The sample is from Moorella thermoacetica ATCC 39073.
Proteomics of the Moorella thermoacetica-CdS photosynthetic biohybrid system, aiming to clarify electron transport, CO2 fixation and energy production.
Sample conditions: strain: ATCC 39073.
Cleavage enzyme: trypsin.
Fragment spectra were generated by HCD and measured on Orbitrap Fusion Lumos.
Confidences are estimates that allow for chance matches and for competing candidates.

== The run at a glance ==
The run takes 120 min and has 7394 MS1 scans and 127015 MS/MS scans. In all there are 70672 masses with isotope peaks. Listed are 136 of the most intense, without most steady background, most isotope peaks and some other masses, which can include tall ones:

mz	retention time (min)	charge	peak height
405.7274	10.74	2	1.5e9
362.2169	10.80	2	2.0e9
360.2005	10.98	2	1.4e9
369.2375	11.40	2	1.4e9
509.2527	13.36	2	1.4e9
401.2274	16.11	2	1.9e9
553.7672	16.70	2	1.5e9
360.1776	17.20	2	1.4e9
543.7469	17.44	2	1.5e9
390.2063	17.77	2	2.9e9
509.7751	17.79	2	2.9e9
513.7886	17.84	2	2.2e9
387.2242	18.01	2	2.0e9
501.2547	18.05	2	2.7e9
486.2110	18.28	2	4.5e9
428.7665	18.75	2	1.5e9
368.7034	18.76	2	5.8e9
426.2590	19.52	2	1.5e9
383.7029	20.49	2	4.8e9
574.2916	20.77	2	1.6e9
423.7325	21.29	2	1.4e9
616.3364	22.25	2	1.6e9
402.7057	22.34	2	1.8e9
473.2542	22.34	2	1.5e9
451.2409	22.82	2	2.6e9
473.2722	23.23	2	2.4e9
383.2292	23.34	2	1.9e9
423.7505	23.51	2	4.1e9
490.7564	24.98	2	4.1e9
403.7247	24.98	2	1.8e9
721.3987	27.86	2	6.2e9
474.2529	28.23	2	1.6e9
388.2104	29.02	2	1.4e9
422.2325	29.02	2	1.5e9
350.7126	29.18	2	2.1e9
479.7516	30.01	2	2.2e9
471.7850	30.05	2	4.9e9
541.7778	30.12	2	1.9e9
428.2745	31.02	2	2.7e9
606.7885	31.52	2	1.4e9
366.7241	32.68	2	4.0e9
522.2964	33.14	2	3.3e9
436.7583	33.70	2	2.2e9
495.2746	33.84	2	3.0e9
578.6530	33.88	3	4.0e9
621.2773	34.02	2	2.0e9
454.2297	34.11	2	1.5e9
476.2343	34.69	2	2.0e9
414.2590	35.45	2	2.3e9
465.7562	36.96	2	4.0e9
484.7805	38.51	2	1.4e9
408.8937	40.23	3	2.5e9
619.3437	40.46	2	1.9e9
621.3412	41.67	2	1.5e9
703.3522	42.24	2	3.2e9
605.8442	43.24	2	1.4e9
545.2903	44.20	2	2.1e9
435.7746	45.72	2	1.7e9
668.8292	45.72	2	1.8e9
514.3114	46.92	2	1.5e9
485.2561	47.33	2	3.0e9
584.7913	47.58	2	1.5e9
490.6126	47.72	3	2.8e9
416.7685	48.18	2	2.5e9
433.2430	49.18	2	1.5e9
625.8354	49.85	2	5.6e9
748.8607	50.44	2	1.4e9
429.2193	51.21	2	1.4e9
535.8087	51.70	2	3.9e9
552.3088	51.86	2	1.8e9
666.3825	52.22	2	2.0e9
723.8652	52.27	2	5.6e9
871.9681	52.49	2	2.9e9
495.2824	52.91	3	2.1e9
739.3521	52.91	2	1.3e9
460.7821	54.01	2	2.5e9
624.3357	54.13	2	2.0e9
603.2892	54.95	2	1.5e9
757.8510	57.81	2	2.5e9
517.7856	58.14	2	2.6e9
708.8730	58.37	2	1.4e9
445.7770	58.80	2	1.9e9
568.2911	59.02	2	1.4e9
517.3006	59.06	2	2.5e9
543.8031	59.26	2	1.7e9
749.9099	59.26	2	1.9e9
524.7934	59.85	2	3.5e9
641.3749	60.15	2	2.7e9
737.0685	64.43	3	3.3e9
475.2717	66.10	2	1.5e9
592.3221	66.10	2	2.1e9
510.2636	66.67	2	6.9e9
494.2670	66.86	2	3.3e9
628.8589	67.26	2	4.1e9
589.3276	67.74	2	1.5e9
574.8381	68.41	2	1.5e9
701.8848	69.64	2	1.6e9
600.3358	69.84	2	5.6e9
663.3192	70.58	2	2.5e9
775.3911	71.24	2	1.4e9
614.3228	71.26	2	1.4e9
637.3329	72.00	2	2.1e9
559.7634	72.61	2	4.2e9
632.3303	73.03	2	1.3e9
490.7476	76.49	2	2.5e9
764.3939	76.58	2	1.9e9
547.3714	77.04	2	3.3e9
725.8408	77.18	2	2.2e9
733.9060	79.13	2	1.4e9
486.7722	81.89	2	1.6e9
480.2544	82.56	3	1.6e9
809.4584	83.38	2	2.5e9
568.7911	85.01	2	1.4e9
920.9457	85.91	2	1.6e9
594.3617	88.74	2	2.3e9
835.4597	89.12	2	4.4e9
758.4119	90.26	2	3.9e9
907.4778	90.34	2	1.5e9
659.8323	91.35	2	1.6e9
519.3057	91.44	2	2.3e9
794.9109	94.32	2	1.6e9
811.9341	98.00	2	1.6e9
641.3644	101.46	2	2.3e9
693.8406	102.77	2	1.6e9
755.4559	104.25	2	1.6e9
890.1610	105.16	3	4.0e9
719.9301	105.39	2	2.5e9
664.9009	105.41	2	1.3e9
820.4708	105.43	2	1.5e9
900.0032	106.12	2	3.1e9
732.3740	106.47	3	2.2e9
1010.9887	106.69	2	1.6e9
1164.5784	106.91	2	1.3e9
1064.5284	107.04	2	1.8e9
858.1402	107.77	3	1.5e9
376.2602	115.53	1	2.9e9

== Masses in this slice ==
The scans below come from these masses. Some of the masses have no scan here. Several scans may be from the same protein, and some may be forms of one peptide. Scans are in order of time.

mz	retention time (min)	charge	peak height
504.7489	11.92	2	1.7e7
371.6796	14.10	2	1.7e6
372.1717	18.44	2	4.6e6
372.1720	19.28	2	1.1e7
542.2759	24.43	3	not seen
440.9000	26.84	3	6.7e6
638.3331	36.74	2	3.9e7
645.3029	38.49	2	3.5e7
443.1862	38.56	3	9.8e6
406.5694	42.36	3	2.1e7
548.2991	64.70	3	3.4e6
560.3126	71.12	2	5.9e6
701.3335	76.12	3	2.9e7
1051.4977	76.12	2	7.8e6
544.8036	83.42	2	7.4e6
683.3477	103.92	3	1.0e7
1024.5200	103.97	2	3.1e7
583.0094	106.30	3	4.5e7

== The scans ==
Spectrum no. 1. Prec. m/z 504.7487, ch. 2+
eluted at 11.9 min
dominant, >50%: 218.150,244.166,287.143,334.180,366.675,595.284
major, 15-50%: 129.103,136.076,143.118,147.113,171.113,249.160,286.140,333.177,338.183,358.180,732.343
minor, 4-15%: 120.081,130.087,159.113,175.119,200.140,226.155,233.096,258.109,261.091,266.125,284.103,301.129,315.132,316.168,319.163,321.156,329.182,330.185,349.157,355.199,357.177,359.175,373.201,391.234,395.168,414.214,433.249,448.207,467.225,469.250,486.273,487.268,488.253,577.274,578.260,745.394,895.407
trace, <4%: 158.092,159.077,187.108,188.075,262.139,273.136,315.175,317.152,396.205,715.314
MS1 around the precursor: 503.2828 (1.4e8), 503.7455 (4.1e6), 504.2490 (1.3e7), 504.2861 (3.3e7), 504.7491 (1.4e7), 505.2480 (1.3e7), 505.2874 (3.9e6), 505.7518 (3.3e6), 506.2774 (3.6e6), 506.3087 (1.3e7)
Fragment ions: {"175.119": "y1", "338.183": "y2", "467.225": "y3", "595.284": "y4", "732.343": "y5", "366.675": "y5^2", "895.407": "y6", "448.207": "y6^2", "414.214": "b3", "158.092": "y1-17", "321.156": "y2-17", "577.274": "y4-18", "578.260": "y4-17", "715.314": "y5-17", "396.205": "b3-18", "249.160": "a2", "395.168": "int HQE", "136.076": "imm. Y"}
Leading candidate: IYHQEYR (0.99)
Protein: DNA gyrase subunit B (gyrB, Q2RMJ2)

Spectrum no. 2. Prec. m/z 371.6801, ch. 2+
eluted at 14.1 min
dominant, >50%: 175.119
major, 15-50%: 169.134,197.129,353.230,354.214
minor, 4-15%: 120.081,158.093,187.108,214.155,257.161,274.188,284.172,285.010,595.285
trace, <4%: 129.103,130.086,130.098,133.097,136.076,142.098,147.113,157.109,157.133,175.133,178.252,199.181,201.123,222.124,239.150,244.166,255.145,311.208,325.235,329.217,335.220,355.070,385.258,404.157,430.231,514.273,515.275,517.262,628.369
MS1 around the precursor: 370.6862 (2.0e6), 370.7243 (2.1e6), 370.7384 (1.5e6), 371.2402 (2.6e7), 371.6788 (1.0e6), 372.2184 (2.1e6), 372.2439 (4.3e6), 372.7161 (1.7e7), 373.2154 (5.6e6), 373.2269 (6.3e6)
Fragment ions: {"147.113": "y1", "595.285": "y6", "129.103": "y1-18", "130.086": "y1-17", "120.081": "imm. F", "136.076": "imm. Y"}
Leading candidate: FGGNGYK (0.90)
Protein: DNA gyrase subunit B (gyrB, Q2RMJ2)

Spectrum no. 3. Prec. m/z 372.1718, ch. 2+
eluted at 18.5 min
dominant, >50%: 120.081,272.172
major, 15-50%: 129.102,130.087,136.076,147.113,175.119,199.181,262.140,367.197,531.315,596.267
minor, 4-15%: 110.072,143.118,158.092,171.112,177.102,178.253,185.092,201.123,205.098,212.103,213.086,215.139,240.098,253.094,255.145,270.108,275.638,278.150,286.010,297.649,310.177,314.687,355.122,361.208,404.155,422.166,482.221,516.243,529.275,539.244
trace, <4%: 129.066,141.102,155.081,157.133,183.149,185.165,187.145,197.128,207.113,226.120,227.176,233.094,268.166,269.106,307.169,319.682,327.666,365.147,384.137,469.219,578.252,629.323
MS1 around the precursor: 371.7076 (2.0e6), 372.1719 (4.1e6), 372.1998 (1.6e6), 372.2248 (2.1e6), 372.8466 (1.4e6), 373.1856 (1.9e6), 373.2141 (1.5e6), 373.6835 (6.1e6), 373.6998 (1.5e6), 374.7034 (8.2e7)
Fragment ions: {"147.113": "y1", "310.177": "y2", "367.197": "y3", "482.221": "y4", "539.244": "y5", "596.267": "y6", "205.098": "b2", "129.102": "y1-18", "130.087": "y1-17", "177.102": "a2", "120.081": "imm. F", "136.076": "imm. Y"}
Leading candidate: FGGN(deam)GYK (0.99)
Protein: DNA gyrase subunit B (gyrB, Q2RMJ2)

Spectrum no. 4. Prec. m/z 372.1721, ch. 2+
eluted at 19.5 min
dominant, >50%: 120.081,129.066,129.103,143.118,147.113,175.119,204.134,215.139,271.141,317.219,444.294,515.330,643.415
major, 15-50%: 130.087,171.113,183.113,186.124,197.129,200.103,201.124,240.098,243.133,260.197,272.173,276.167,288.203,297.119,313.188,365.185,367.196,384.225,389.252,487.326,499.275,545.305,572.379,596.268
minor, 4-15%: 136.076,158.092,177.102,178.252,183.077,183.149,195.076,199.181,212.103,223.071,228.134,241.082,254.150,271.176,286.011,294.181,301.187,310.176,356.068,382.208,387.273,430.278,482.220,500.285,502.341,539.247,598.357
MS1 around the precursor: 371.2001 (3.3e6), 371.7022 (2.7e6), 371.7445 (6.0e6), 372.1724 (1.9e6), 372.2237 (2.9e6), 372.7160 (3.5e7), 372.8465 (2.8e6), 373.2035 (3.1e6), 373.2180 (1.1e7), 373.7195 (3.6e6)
Same precursor as scan 3. Shared peaks include that scan's y1, y2, y3, y4, y5 and y6.
Fragment ions: {"147.113": "y1", "310.176": "y2", "367.196": "y3", "482.220": "y4", "539.247": "y5", "596.268": "y6", "129.103": "y1-18", "130.087": "y1-17", "177.102": "a2", "120.081": "imm. F", "136.076": "imm. Y"}
Leading candidate: FGGN(deam)GYK (0.95)
Protein: DNA gyrase subunit B (gyrB, Q2RMJ2)

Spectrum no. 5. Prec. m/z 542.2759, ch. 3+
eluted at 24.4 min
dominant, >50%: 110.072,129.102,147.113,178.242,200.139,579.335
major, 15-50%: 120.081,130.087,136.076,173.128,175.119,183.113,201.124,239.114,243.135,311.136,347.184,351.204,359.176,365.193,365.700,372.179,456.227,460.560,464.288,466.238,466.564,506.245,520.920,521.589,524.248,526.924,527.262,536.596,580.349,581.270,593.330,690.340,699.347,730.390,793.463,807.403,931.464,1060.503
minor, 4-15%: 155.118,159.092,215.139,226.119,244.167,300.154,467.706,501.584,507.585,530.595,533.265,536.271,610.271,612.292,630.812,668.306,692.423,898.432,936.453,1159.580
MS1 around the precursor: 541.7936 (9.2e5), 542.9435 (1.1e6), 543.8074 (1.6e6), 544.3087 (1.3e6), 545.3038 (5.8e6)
Fragment ions: {"147.113": "y1", "351.204": "y3", "464.288": "y4", "593.330": "y5", "730.390": "y6", "365.700": "y6^2", "931.464": "y9", "1060.503": "y10", "1159.580": "y11", "630.812": "y12^2", "699.347": "y13^2", "466.564": "y13^3", "365.193": "b3", "466.238": "b4", "581.270": "b11^2", "129.102": "y1-18", "130.087": "y1-17", "690.340": "y13-18^2", "347.184": "b3-18", "200.139": "a2", "536.271": "p-18^3", "536.596": "p-17^3", "300.154": "int EIG", "110.072": "imm. H", "120.081": "imm. F"}
Leading candidate: NIHTVEGGSHEIGFK (0.99)
Protein: DNA gyrase subunit B (gyrB, Q2RMJ2)

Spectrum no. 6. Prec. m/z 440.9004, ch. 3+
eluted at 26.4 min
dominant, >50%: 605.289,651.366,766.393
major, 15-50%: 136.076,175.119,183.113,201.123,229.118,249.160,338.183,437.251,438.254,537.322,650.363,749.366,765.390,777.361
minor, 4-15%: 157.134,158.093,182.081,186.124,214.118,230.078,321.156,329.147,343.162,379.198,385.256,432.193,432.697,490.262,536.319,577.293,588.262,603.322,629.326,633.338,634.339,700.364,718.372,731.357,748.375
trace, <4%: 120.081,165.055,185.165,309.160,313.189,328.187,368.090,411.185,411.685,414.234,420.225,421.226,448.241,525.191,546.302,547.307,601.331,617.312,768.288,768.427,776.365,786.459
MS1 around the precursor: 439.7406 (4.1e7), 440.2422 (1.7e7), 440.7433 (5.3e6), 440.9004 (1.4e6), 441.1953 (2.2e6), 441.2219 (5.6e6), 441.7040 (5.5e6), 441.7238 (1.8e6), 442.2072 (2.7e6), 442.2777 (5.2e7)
Fragment ions: {"175.119": "y1", "546.302": "y5", "603.322": "y6", "605.289": "b5", "718.372": "b6", "158.093": "y1-17", "588.262": "b5-17", "700.364": "b6-18", "379.198": "b7-18^2", "577.293": "a5", "136.076": "imm. Y"}
Leading candidate: RPGMYIGNTGVR (0.90)
Protein: DNA gyrase subunit B (gyrB, Q2RMJ2)
Likely co-fragmented peptide: LDNVVYR, 2+, precursor 439.74. Ions: b2 229.118, y2 338.183, b3 343.162, y3 437.251, y4 536.319, y5 650.363, y6 765.390

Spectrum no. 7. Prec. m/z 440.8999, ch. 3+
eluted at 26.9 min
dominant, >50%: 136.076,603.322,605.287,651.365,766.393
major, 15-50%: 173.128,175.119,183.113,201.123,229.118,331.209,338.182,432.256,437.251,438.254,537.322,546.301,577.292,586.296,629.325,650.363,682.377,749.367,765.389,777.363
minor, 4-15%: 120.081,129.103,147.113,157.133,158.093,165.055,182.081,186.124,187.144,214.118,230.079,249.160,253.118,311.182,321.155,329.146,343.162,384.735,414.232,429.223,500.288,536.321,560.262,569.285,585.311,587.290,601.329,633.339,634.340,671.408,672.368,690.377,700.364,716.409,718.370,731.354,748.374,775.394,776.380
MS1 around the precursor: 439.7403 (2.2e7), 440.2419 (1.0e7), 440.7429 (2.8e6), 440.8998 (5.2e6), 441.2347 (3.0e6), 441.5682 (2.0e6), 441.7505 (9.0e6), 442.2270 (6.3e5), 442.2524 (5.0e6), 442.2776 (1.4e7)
The same precursor as scan 6 and at about the same time. The peaks in common include scan 6's b5, b6, y1, y5 and y6.
Fragment ions: {"175.119": "y1", "331.209": "y3", "432.256": "y4", "546.301": "y5", "603.322": "y6", "716.409": "y7", "311.182": "b3", "605.287": "b5", "718.370": "b6", "775.394": "b7", "158.093": "y1-17", "585.311": "y6-18", "586.296": "y6-17", "700.364": "b6-18", "577.292": "a5", "690.377": "a6", "136.076": "imm. Y"}
Leading candidate: RPGMYIGNTGVR (0.99)
Protein: DNA gyrase subunit B (gyrB, Q2RMJ2)
Likely co-fragmented peptide: LDNVVYR, 2+, precursor 439.74. Ions: b2 229.118, y2 338.182, b3 343.162, y3 437.251, y4 536.321, y5 650.363, y6 765.389

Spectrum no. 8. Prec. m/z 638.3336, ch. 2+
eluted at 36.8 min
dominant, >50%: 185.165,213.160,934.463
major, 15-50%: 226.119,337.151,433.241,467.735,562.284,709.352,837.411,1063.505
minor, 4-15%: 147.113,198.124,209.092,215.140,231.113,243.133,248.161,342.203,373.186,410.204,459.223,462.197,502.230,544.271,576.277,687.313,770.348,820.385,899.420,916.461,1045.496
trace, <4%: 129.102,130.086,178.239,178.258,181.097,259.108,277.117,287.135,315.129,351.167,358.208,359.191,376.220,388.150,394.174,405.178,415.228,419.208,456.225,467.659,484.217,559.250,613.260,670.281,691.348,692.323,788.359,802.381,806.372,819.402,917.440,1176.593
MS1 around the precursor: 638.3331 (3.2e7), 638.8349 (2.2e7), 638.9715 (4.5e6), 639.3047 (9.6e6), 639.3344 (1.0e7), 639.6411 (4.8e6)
Fragment ions: {"147.113": "y1", "248.161": "y2", "376.220": "y3", "433.241": "y4", "562.284": "y5", "709.352": "y6", "837.411": "y7", "419.208": "y7^2", "934.463": "y8", "467.735": "y8^2", "1063.505": "y9", "1176.593": "y10", "213.160": "b2", "342.203": "b3", "129.102": "y1-18", "130.086": "y1-17", "358.208": "y3-18", "359.191": "y3-17", "415.228": "y4-18", "544.271": "y5-18", "691.348": "y6-18", "692.323": "y6-17", "819.402": "y7-18", "820.385": "y7-17", "410.204": "y7-18^2", "916.461": "y8-18", "917.440": "y8-17", "459.223": "y8-17^2", "1045.496": "y9-18", "185.165": "a2", "198.124": "int PQ-28", "215.140": "int LE-28", "226.119": "int PQ", "243.133": "int LE", "259.108": "int FE-18", "277.117": "int FE", "287.135": "int GQT", "315.129": "int EGQ", "373.186": "int PQF", "405.178": "int QFE", "462.197": "int QFEG", "502.230": "int EPQF", "559.250": "int PQFEG", "687.313": "int PQFEGQ"}
Leading candidate: VLEPQFEGQTK (0.99)
Protein: DNA gyrase subunit B (gyrB, Q2RMJ2)

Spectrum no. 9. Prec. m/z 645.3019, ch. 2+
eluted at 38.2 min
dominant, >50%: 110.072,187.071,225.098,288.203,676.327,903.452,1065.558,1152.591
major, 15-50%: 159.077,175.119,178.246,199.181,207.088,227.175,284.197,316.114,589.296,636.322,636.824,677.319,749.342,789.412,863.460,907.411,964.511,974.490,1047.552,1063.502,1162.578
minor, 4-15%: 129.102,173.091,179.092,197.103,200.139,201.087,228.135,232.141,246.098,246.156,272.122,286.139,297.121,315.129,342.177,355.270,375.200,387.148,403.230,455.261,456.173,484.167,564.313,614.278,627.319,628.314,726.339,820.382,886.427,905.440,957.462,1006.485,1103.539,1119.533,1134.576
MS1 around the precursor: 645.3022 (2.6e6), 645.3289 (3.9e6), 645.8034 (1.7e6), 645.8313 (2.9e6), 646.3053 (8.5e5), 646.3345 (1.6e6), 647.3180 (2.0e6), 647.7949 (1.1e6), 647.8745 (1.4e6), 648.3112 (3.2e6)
Fragment ions: {"175.119": "y1", "288.203": "y2", "403.230": "y3", "589.296": "y5", "676.327": "y6", "789.412": "y7", "903.452": "y8", "974.490": "y9", "1103.539": "y10", "187.071": "b2", "316.114": "b3", "387.148": "b4", "614.278": "b6", "886.427": "y8-17", "957.462": "y9-17", "484.167": "b5-17", "159.077": "a2", "173.091": "int AE-28", "200.139": "int NL-28", "201.087": "int AE", "228.135": "int NL", "272.122": "int AEA", "297.121": "int EAN-18", "315.129": "int EAN"}
Leading candidate: DAEANLSGEDIR (0.99)
Protein: DNA gyrase subunit B (gyrB, Q2RMJ2)
Likely co-fragmented peptide: ILGVSAGTTDEAR, 2+, precursor 645.34. Ions: b2 227.175, y2 246.156, b3 284.197, y3 375.200, y7 749.342, y8 820.382, y9 907.411, y10 1006.485, y11 1063.502

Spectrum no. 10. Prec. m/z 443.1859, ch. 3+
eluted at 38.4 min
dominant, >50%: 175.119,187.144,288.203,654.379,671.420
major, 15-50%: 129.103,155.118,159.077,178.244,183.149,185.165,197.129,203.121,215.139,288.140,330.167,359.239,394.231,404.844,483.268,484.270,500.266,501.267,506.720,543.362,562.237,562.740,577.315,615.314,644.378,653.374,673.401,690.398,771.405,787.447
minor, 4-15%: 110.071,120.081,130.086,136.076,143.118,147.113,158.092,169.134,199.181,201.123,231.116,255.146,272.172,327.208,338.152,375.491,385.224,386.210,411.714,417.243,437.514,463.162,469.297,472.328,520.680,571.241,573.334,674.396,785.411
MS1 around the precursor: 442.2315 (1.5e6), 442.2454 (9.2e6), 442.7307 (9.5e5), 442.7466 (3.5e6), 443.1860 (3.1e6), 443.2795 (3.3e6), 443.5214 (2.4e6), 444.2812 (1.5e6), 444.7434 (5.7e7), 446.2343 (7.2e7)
Fragment ions: {"175.119": "y1", "288.203": "y2", "506.720": "y9^2", "338.152": "y9^3", "571.241": "y10^2", "404.844": "y11^3", "158.092": "y1-17", "385.224": "y3-18", "386.210": "y3-17", "562.237": "y10-18^2", "562.740": "y10-17^2", "159.077": "a2", "437.514": "p-17^3"}
Leading candidate: DAEANLSGEDIR with a calcium ion in place of two protons (+37.947 Da); the site is not settled (0.40); else anything else (0.60)
Protein: DNA gyrase subunit B (gyrB, Q2RMJ2), if the peptide is right

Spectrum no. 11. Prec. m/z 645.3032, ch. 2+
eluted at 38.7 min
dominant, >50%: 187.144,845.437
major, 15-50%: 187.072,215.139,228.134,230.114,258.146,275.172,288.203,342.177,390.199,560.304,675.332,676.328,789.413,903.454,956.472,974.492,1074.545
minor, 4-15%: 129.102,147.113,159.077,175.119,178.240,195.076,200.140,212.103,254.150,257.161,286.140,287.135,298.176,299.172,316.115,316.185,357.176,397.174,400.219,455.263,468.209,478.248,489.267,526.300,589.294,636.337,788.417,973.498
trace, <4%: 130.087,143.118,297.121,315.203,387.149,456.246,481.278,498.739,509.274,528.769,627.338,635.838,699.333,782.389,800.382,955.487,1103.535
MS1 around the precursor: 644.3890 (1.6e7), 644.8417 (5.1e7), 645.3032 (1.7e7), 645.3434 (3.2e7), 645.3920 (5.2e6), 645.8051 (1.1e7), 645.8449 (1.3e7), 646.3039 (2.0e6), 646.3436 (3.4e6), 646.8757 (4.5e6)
The same precursor as scan 9 and at about the same time. The peaks in common include scan 9's y1, y2, y5, y6, y7, y8, y9 and y10.
Fragment ions: {"175.119": "y1", "288.203": "y2", "589.294": "y5", "676.328": "y6", "789.413": "y7", "903.454": "y8", "974.492": "y9", "1103.535": "y10", "187.072": "b2", "316.115": "b3", "387.149": "b4", "956.472": "y9-18", "159.077": "a2", "258.146": "int LSG", "299.172": "int ANL"}
Leading candidate: DAEANLSGEDIR (0.99)
Protein: DNA gyrase subunit B (gyrB, Q2RMJ2)
Likely co-fragmented peptide: TLTQGIDAVDQK, 2+, precursor 644.84. Ions: y1 147.113, b2 215.139, y2 275.172, b3 316.185, y3 390.199, y4 489.267, y5 560.304, y6 675.332, y7 788.417, y8 845.437, y9 973.498, y10 1074.545

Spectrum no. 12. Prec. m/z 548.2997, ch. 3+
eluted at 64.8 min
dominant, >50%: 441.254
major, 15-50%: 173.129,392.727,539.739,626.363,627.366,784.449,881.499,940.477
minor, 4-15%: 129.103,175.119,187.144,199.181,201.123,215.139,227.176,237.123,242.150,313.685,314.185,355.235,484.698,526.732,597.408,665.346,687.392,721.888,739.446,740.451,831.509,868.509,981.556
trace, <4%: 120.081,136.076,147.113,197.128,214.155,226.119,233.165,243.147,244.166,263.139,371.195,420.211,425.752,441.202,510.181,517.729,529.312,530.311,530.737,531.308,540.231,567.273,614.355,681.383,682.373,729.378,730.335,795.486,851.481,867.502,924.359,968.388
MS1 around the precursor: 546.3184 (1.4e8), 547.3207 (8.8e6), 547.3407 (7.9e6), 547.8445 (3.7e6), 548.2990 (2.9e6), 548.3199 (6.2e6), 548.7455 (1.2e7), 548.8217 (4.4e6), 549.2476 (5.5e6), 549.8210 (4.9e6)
Fragment ions: {"147.113": "y1", "420.211": "y4", "567.273": "y5", "730.335": "y6", "940.477": "y8", "665.346": "y11^2", "721.888": "y12^2", "201.123": "b2", "129.103": "y1-18", "173.129": "a2", "120.081": "imm. F", "136.076": "imm. Y"}
Leading candidate: TVLFNKPLYFSGEK (0.99)
Protein: DNA gyrase subunit B (gyrB, Q2RMJ2)

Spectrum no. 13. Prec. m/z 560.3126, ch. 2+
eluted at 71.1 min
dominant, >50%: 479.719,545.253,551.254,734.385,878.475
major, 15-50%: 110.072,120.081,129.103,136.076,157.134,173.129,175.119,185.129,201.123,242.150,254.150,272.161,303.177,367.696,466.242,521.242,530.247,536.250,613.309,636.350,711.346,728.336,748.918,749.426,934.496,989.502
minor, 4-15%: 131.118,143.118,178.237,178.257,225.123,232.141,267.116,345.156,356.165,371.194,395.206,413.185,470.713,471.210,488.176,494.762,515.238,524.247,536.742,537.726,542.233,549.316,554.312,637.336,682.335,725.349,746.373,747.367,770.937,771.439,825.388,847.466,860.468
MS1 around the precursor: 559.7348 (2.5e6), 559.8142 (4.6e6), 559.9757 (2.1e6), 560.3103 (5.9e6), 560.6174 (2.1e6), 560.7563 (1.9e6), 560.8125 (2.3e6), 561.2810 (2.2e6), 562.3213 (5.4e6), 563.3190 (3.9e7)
Fragment ions: {"175.119": "y1", "549.316": "y4", "636.350": "y5", "749.426": "y6", "878.475": "y7", "242.150": "b2", "371.194": "b3", "860.468": "y7-18", "989.502": "y8-17", "494.762": "y8-18^2", "225.123": "b2-17", "120.081": "imm. F"}
Leading candidate: LQELSFLNR (0.99)
Protein: DNA gyrase subunit B (gyrB, Q2RMJ2)

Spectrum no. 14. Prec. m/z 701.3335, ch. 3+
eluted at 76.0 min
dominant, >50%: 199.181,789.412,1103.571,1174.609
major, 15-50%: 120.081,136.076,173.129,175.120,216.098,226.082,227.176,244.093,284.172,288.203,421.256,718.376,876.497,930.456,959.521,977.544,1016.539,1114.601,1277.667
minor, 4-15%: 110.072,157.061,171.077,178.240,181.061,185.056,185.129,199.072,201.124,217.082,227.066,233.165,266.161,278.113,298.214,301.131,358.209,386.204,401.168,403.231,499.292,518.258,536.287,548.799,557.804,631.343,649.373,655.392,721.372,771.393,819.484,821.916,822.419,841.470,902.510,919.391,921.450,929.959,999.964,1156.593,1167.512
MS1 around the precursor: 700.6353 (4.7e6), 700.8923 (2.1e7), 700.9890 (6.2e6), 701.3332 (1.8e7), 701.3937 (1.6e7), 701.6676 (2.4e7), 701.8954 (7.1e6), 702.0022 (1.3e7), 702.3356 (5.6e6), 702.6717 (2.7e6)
Fragment ions: {"175.120": "y1", "421.256": "y3", "536.287": "y4", "649.373": "y5", "819.484": "y7", "876.497": "y8", "977.544": "y9", "1114.601": "y10", "557.804": "y10^2", "1277.667": "y11", "771.393": "y13^2", "821.916": "y14^2", "929.959": "y16^2", "244.093": "b2", "548.799": "y10-18^2", "921.450": "y16-17^2", "226.082": "b2-18", "227.066": "b2-17", "216.098": "a2", "110.072": "imm. H", "120.081": "imm. F", "136.076": "imm. Y", "822.419": "y14^2 13C", "930.456": "y16^2 13C"}
Leading candidate: NESETTYYHTGGLIDFVR (0.99)
Protein: DNA gyrase subunit B (gyrB, Q2RMJ2)
Likely co-fragmented peptide: IIASGGIASLDDLR, 2+, precursor 700.89. Ions: b2 227.176, y2 288.203, b3 298.214, y3 403.231, b6 499.292, y4 518.258, y5 631.343, y6 718.376, y7 789.412, y9 959.521, y10 1016.539, y11 1103.571, y12 1174.609

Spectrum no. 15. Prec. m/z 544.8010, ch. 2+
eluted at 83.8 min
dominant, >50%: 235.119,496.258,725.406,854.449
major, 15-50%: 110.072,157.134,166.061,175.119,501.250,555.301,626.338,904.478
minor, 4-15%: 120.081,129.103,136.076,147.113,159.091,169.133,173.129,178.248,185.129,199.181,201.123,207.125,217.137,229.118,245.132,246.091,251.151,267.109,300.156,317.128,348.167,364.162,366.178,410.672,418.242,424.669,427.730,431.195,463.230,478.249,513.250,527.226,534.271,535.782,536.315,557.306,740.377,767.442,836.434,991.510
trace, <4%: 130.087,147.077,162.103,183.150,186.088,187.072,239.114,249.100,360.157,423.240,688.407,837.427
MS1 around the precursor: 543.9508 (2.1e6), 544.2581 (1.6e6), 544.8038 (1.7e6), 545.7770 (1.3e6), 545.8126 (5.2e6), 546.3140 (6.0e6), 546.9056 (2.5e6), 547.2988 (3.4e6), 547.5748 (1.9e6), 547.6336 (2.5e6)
Fragment ions: nothing assigned
Leading candidate: not identified

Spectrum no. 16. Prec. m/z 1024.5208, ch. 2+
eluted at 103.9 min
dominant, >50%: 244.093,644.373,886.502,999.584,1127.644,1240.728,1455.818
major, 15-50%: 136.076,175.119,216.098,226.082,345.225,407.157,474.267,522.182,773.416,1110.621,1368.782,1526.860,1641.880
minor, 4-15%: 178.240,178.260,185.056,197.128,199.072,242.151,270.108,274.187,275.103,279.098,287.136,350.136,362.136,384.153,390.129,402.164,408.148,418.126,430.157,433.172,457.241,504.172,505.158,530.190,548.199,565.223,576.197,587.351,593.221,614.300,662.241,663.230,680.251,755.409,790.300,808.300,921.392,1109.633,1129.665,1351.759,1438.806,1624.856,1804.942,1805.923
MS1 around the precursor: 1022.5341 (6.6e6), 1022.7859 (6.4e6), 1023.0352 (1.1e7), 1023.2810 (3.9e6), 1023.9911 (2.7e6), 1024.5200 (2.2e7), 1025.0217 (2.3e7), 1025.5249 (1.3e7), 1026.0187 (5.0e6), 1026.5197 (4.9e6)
Fragment ions: {"175.119": "y1", "274.187": "y2", "345.225": "y3", "474.267": "y4", "587.351": "y5", "644.373": "y6", "773.416": "y7", "886.502": "y8", "999.584": "y9", "1127.644": "y10", "1240.728": "y11", "1368.782": "y12", "1455.818": "y13", "1526.860": "y14", "1641.880": "y15", "1804.942": "y16", "244.093": "b2", "407.157": "b3", "522.182": "b4", "593.221": "b5", "680.251": "b6", "921.392": "b8", "457.241": "y4-17", "755.409": "y7-18", "1109.633": "y10-18", "1110.621": "y10-17", "1351.759": "y12-17", "1624.856": "y15-17", "226.082": "b2-18", "390.129": "b3-17", "504.172": "b4-18", "505.158": "b4-17", "576.197": "b5-17", "662.241": "b6-18", "663.230": "b6-17", "790.300": "b7-18", "216.098": "a2", "565.223": "a5", "242.151": "int QI", "279.098": "int YD", "287.136": "int ASQ", "350.136": "int YDA", "402.164": "int DASQ", "136.076": "imm. Y"}
Leading candidate: NEYDASQIQILEGLEAVR (0.99)
Protein: DNA gyrase subunit B (gyrB, Q2RMJ2)

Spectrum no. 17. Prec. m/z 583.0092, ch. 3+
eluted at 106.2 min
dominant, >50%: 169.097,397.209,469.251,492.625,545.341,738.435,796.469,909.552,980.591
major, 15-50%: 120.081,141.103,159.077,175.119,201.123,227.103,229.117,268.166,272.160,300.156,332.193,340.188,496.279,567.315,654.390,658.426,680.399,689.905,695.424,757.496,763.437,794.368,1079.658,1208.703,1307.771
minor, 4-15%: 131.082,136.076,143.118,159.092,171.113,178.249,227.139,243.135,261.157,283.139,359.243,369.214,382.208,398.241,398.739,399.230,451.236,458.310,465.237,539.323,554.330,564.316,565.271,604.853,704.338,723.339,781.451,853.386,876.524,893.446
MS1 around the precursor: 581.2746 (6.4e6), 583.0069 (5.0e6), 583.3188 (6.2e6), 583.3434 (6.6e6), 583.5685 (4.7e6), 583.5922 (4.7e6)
Fragment ions: {"261.157": "y3", "131.082": "y3^2", "332.193": "y4", "469.251": "y5", "695.424": "y7", "796.469": "y8", "398.739": "y8^2", "909.552": "y9", "980.591": "y10", "1079.658": "y11", "1208.703": "y12", "604.853": "y12^2", "1307.771": "y13", "654.390": "y13^2", "689.905": "y14^2", "738.435": "y15^2", "492.625": "y15^3", "159.077": "b2", "272.160": "b3", "369.214": "b4", "539.323": "b6", "763.437": "b16-18^2", "141.103": "int PA-28", "143.118": "int GL-28", "169.097": "int PA", "171.113": "int GL", "201.123": "int VE-28", "229.117": "int VE", "268.166": "int GLP", "300.156": "int AVE", "397.209": "int PAVE", "496.279": "int PAVEV", "567.315": "int PAVEVA"}
Leading candidate: TGLPAVEVALTILHAGGK (0.99)
Protein: DNA gyrase subunit B (gyrB, Q2RMJ2)

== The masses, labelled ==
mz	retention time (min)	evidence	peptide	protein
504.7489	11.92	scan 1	IYHQEYR	gyrB
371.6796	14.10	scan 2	FGGNGYK	gyrB
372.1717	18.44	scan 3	FGGN(deam)GYK	gyrB
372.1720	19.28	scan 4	FGGN(deam)GYK	gyrB
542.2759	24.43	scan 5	NIHTVEGGSHEIGFK	gyrB
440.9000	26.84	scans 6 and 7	RPGMYIGNTGVR	gyrB
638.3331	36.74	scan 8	VLEPQFEGQTK	gyrB
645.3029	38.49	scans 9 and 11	DAEANLSGEDIR	gyrB
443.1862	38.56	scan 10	DAEANLSGEDIR with a calcium ion in place of two protons (+37.947 Da); the site is not settled (only a guess)	gyrB, if the peptide is right
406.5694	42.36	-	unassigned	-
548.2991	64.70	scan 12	TVLFNKPLYFSGEK	gyrB
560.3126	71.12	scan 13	LQELSFLNR	gyrB
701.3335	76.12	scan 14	NESETTYYHTGGLIDFVR	gyrB
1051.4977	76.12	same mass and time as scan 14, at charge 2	NESETTYYHTGGLIDFVR	gyrB
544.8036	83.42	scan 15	unassigned	-
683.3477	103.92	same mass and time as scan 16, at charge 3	NEYDASQIQILEGLEAVR	gyrB
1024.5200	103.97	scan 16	NEYDASQIQILEGLEAVR	gyrB
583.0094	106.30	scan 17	TGLPAVEVALTILHAGGK	gyrB

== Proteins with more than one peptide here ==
- Scans 1, 2, 3, 4, 5, 6, 7, 8, 9, 11, 12, 13, 14, 16 and 17: 11 peptides of DNA gyrase subunit B (gyrB, Q2RMJ2). These scans cover residues 6-23, 25-36, 88-112, 142-148, 192-200, 211-228, 235-248, 273-287, 306-317 and 328-338 of its 634 residues. Scan 10 may belong here too.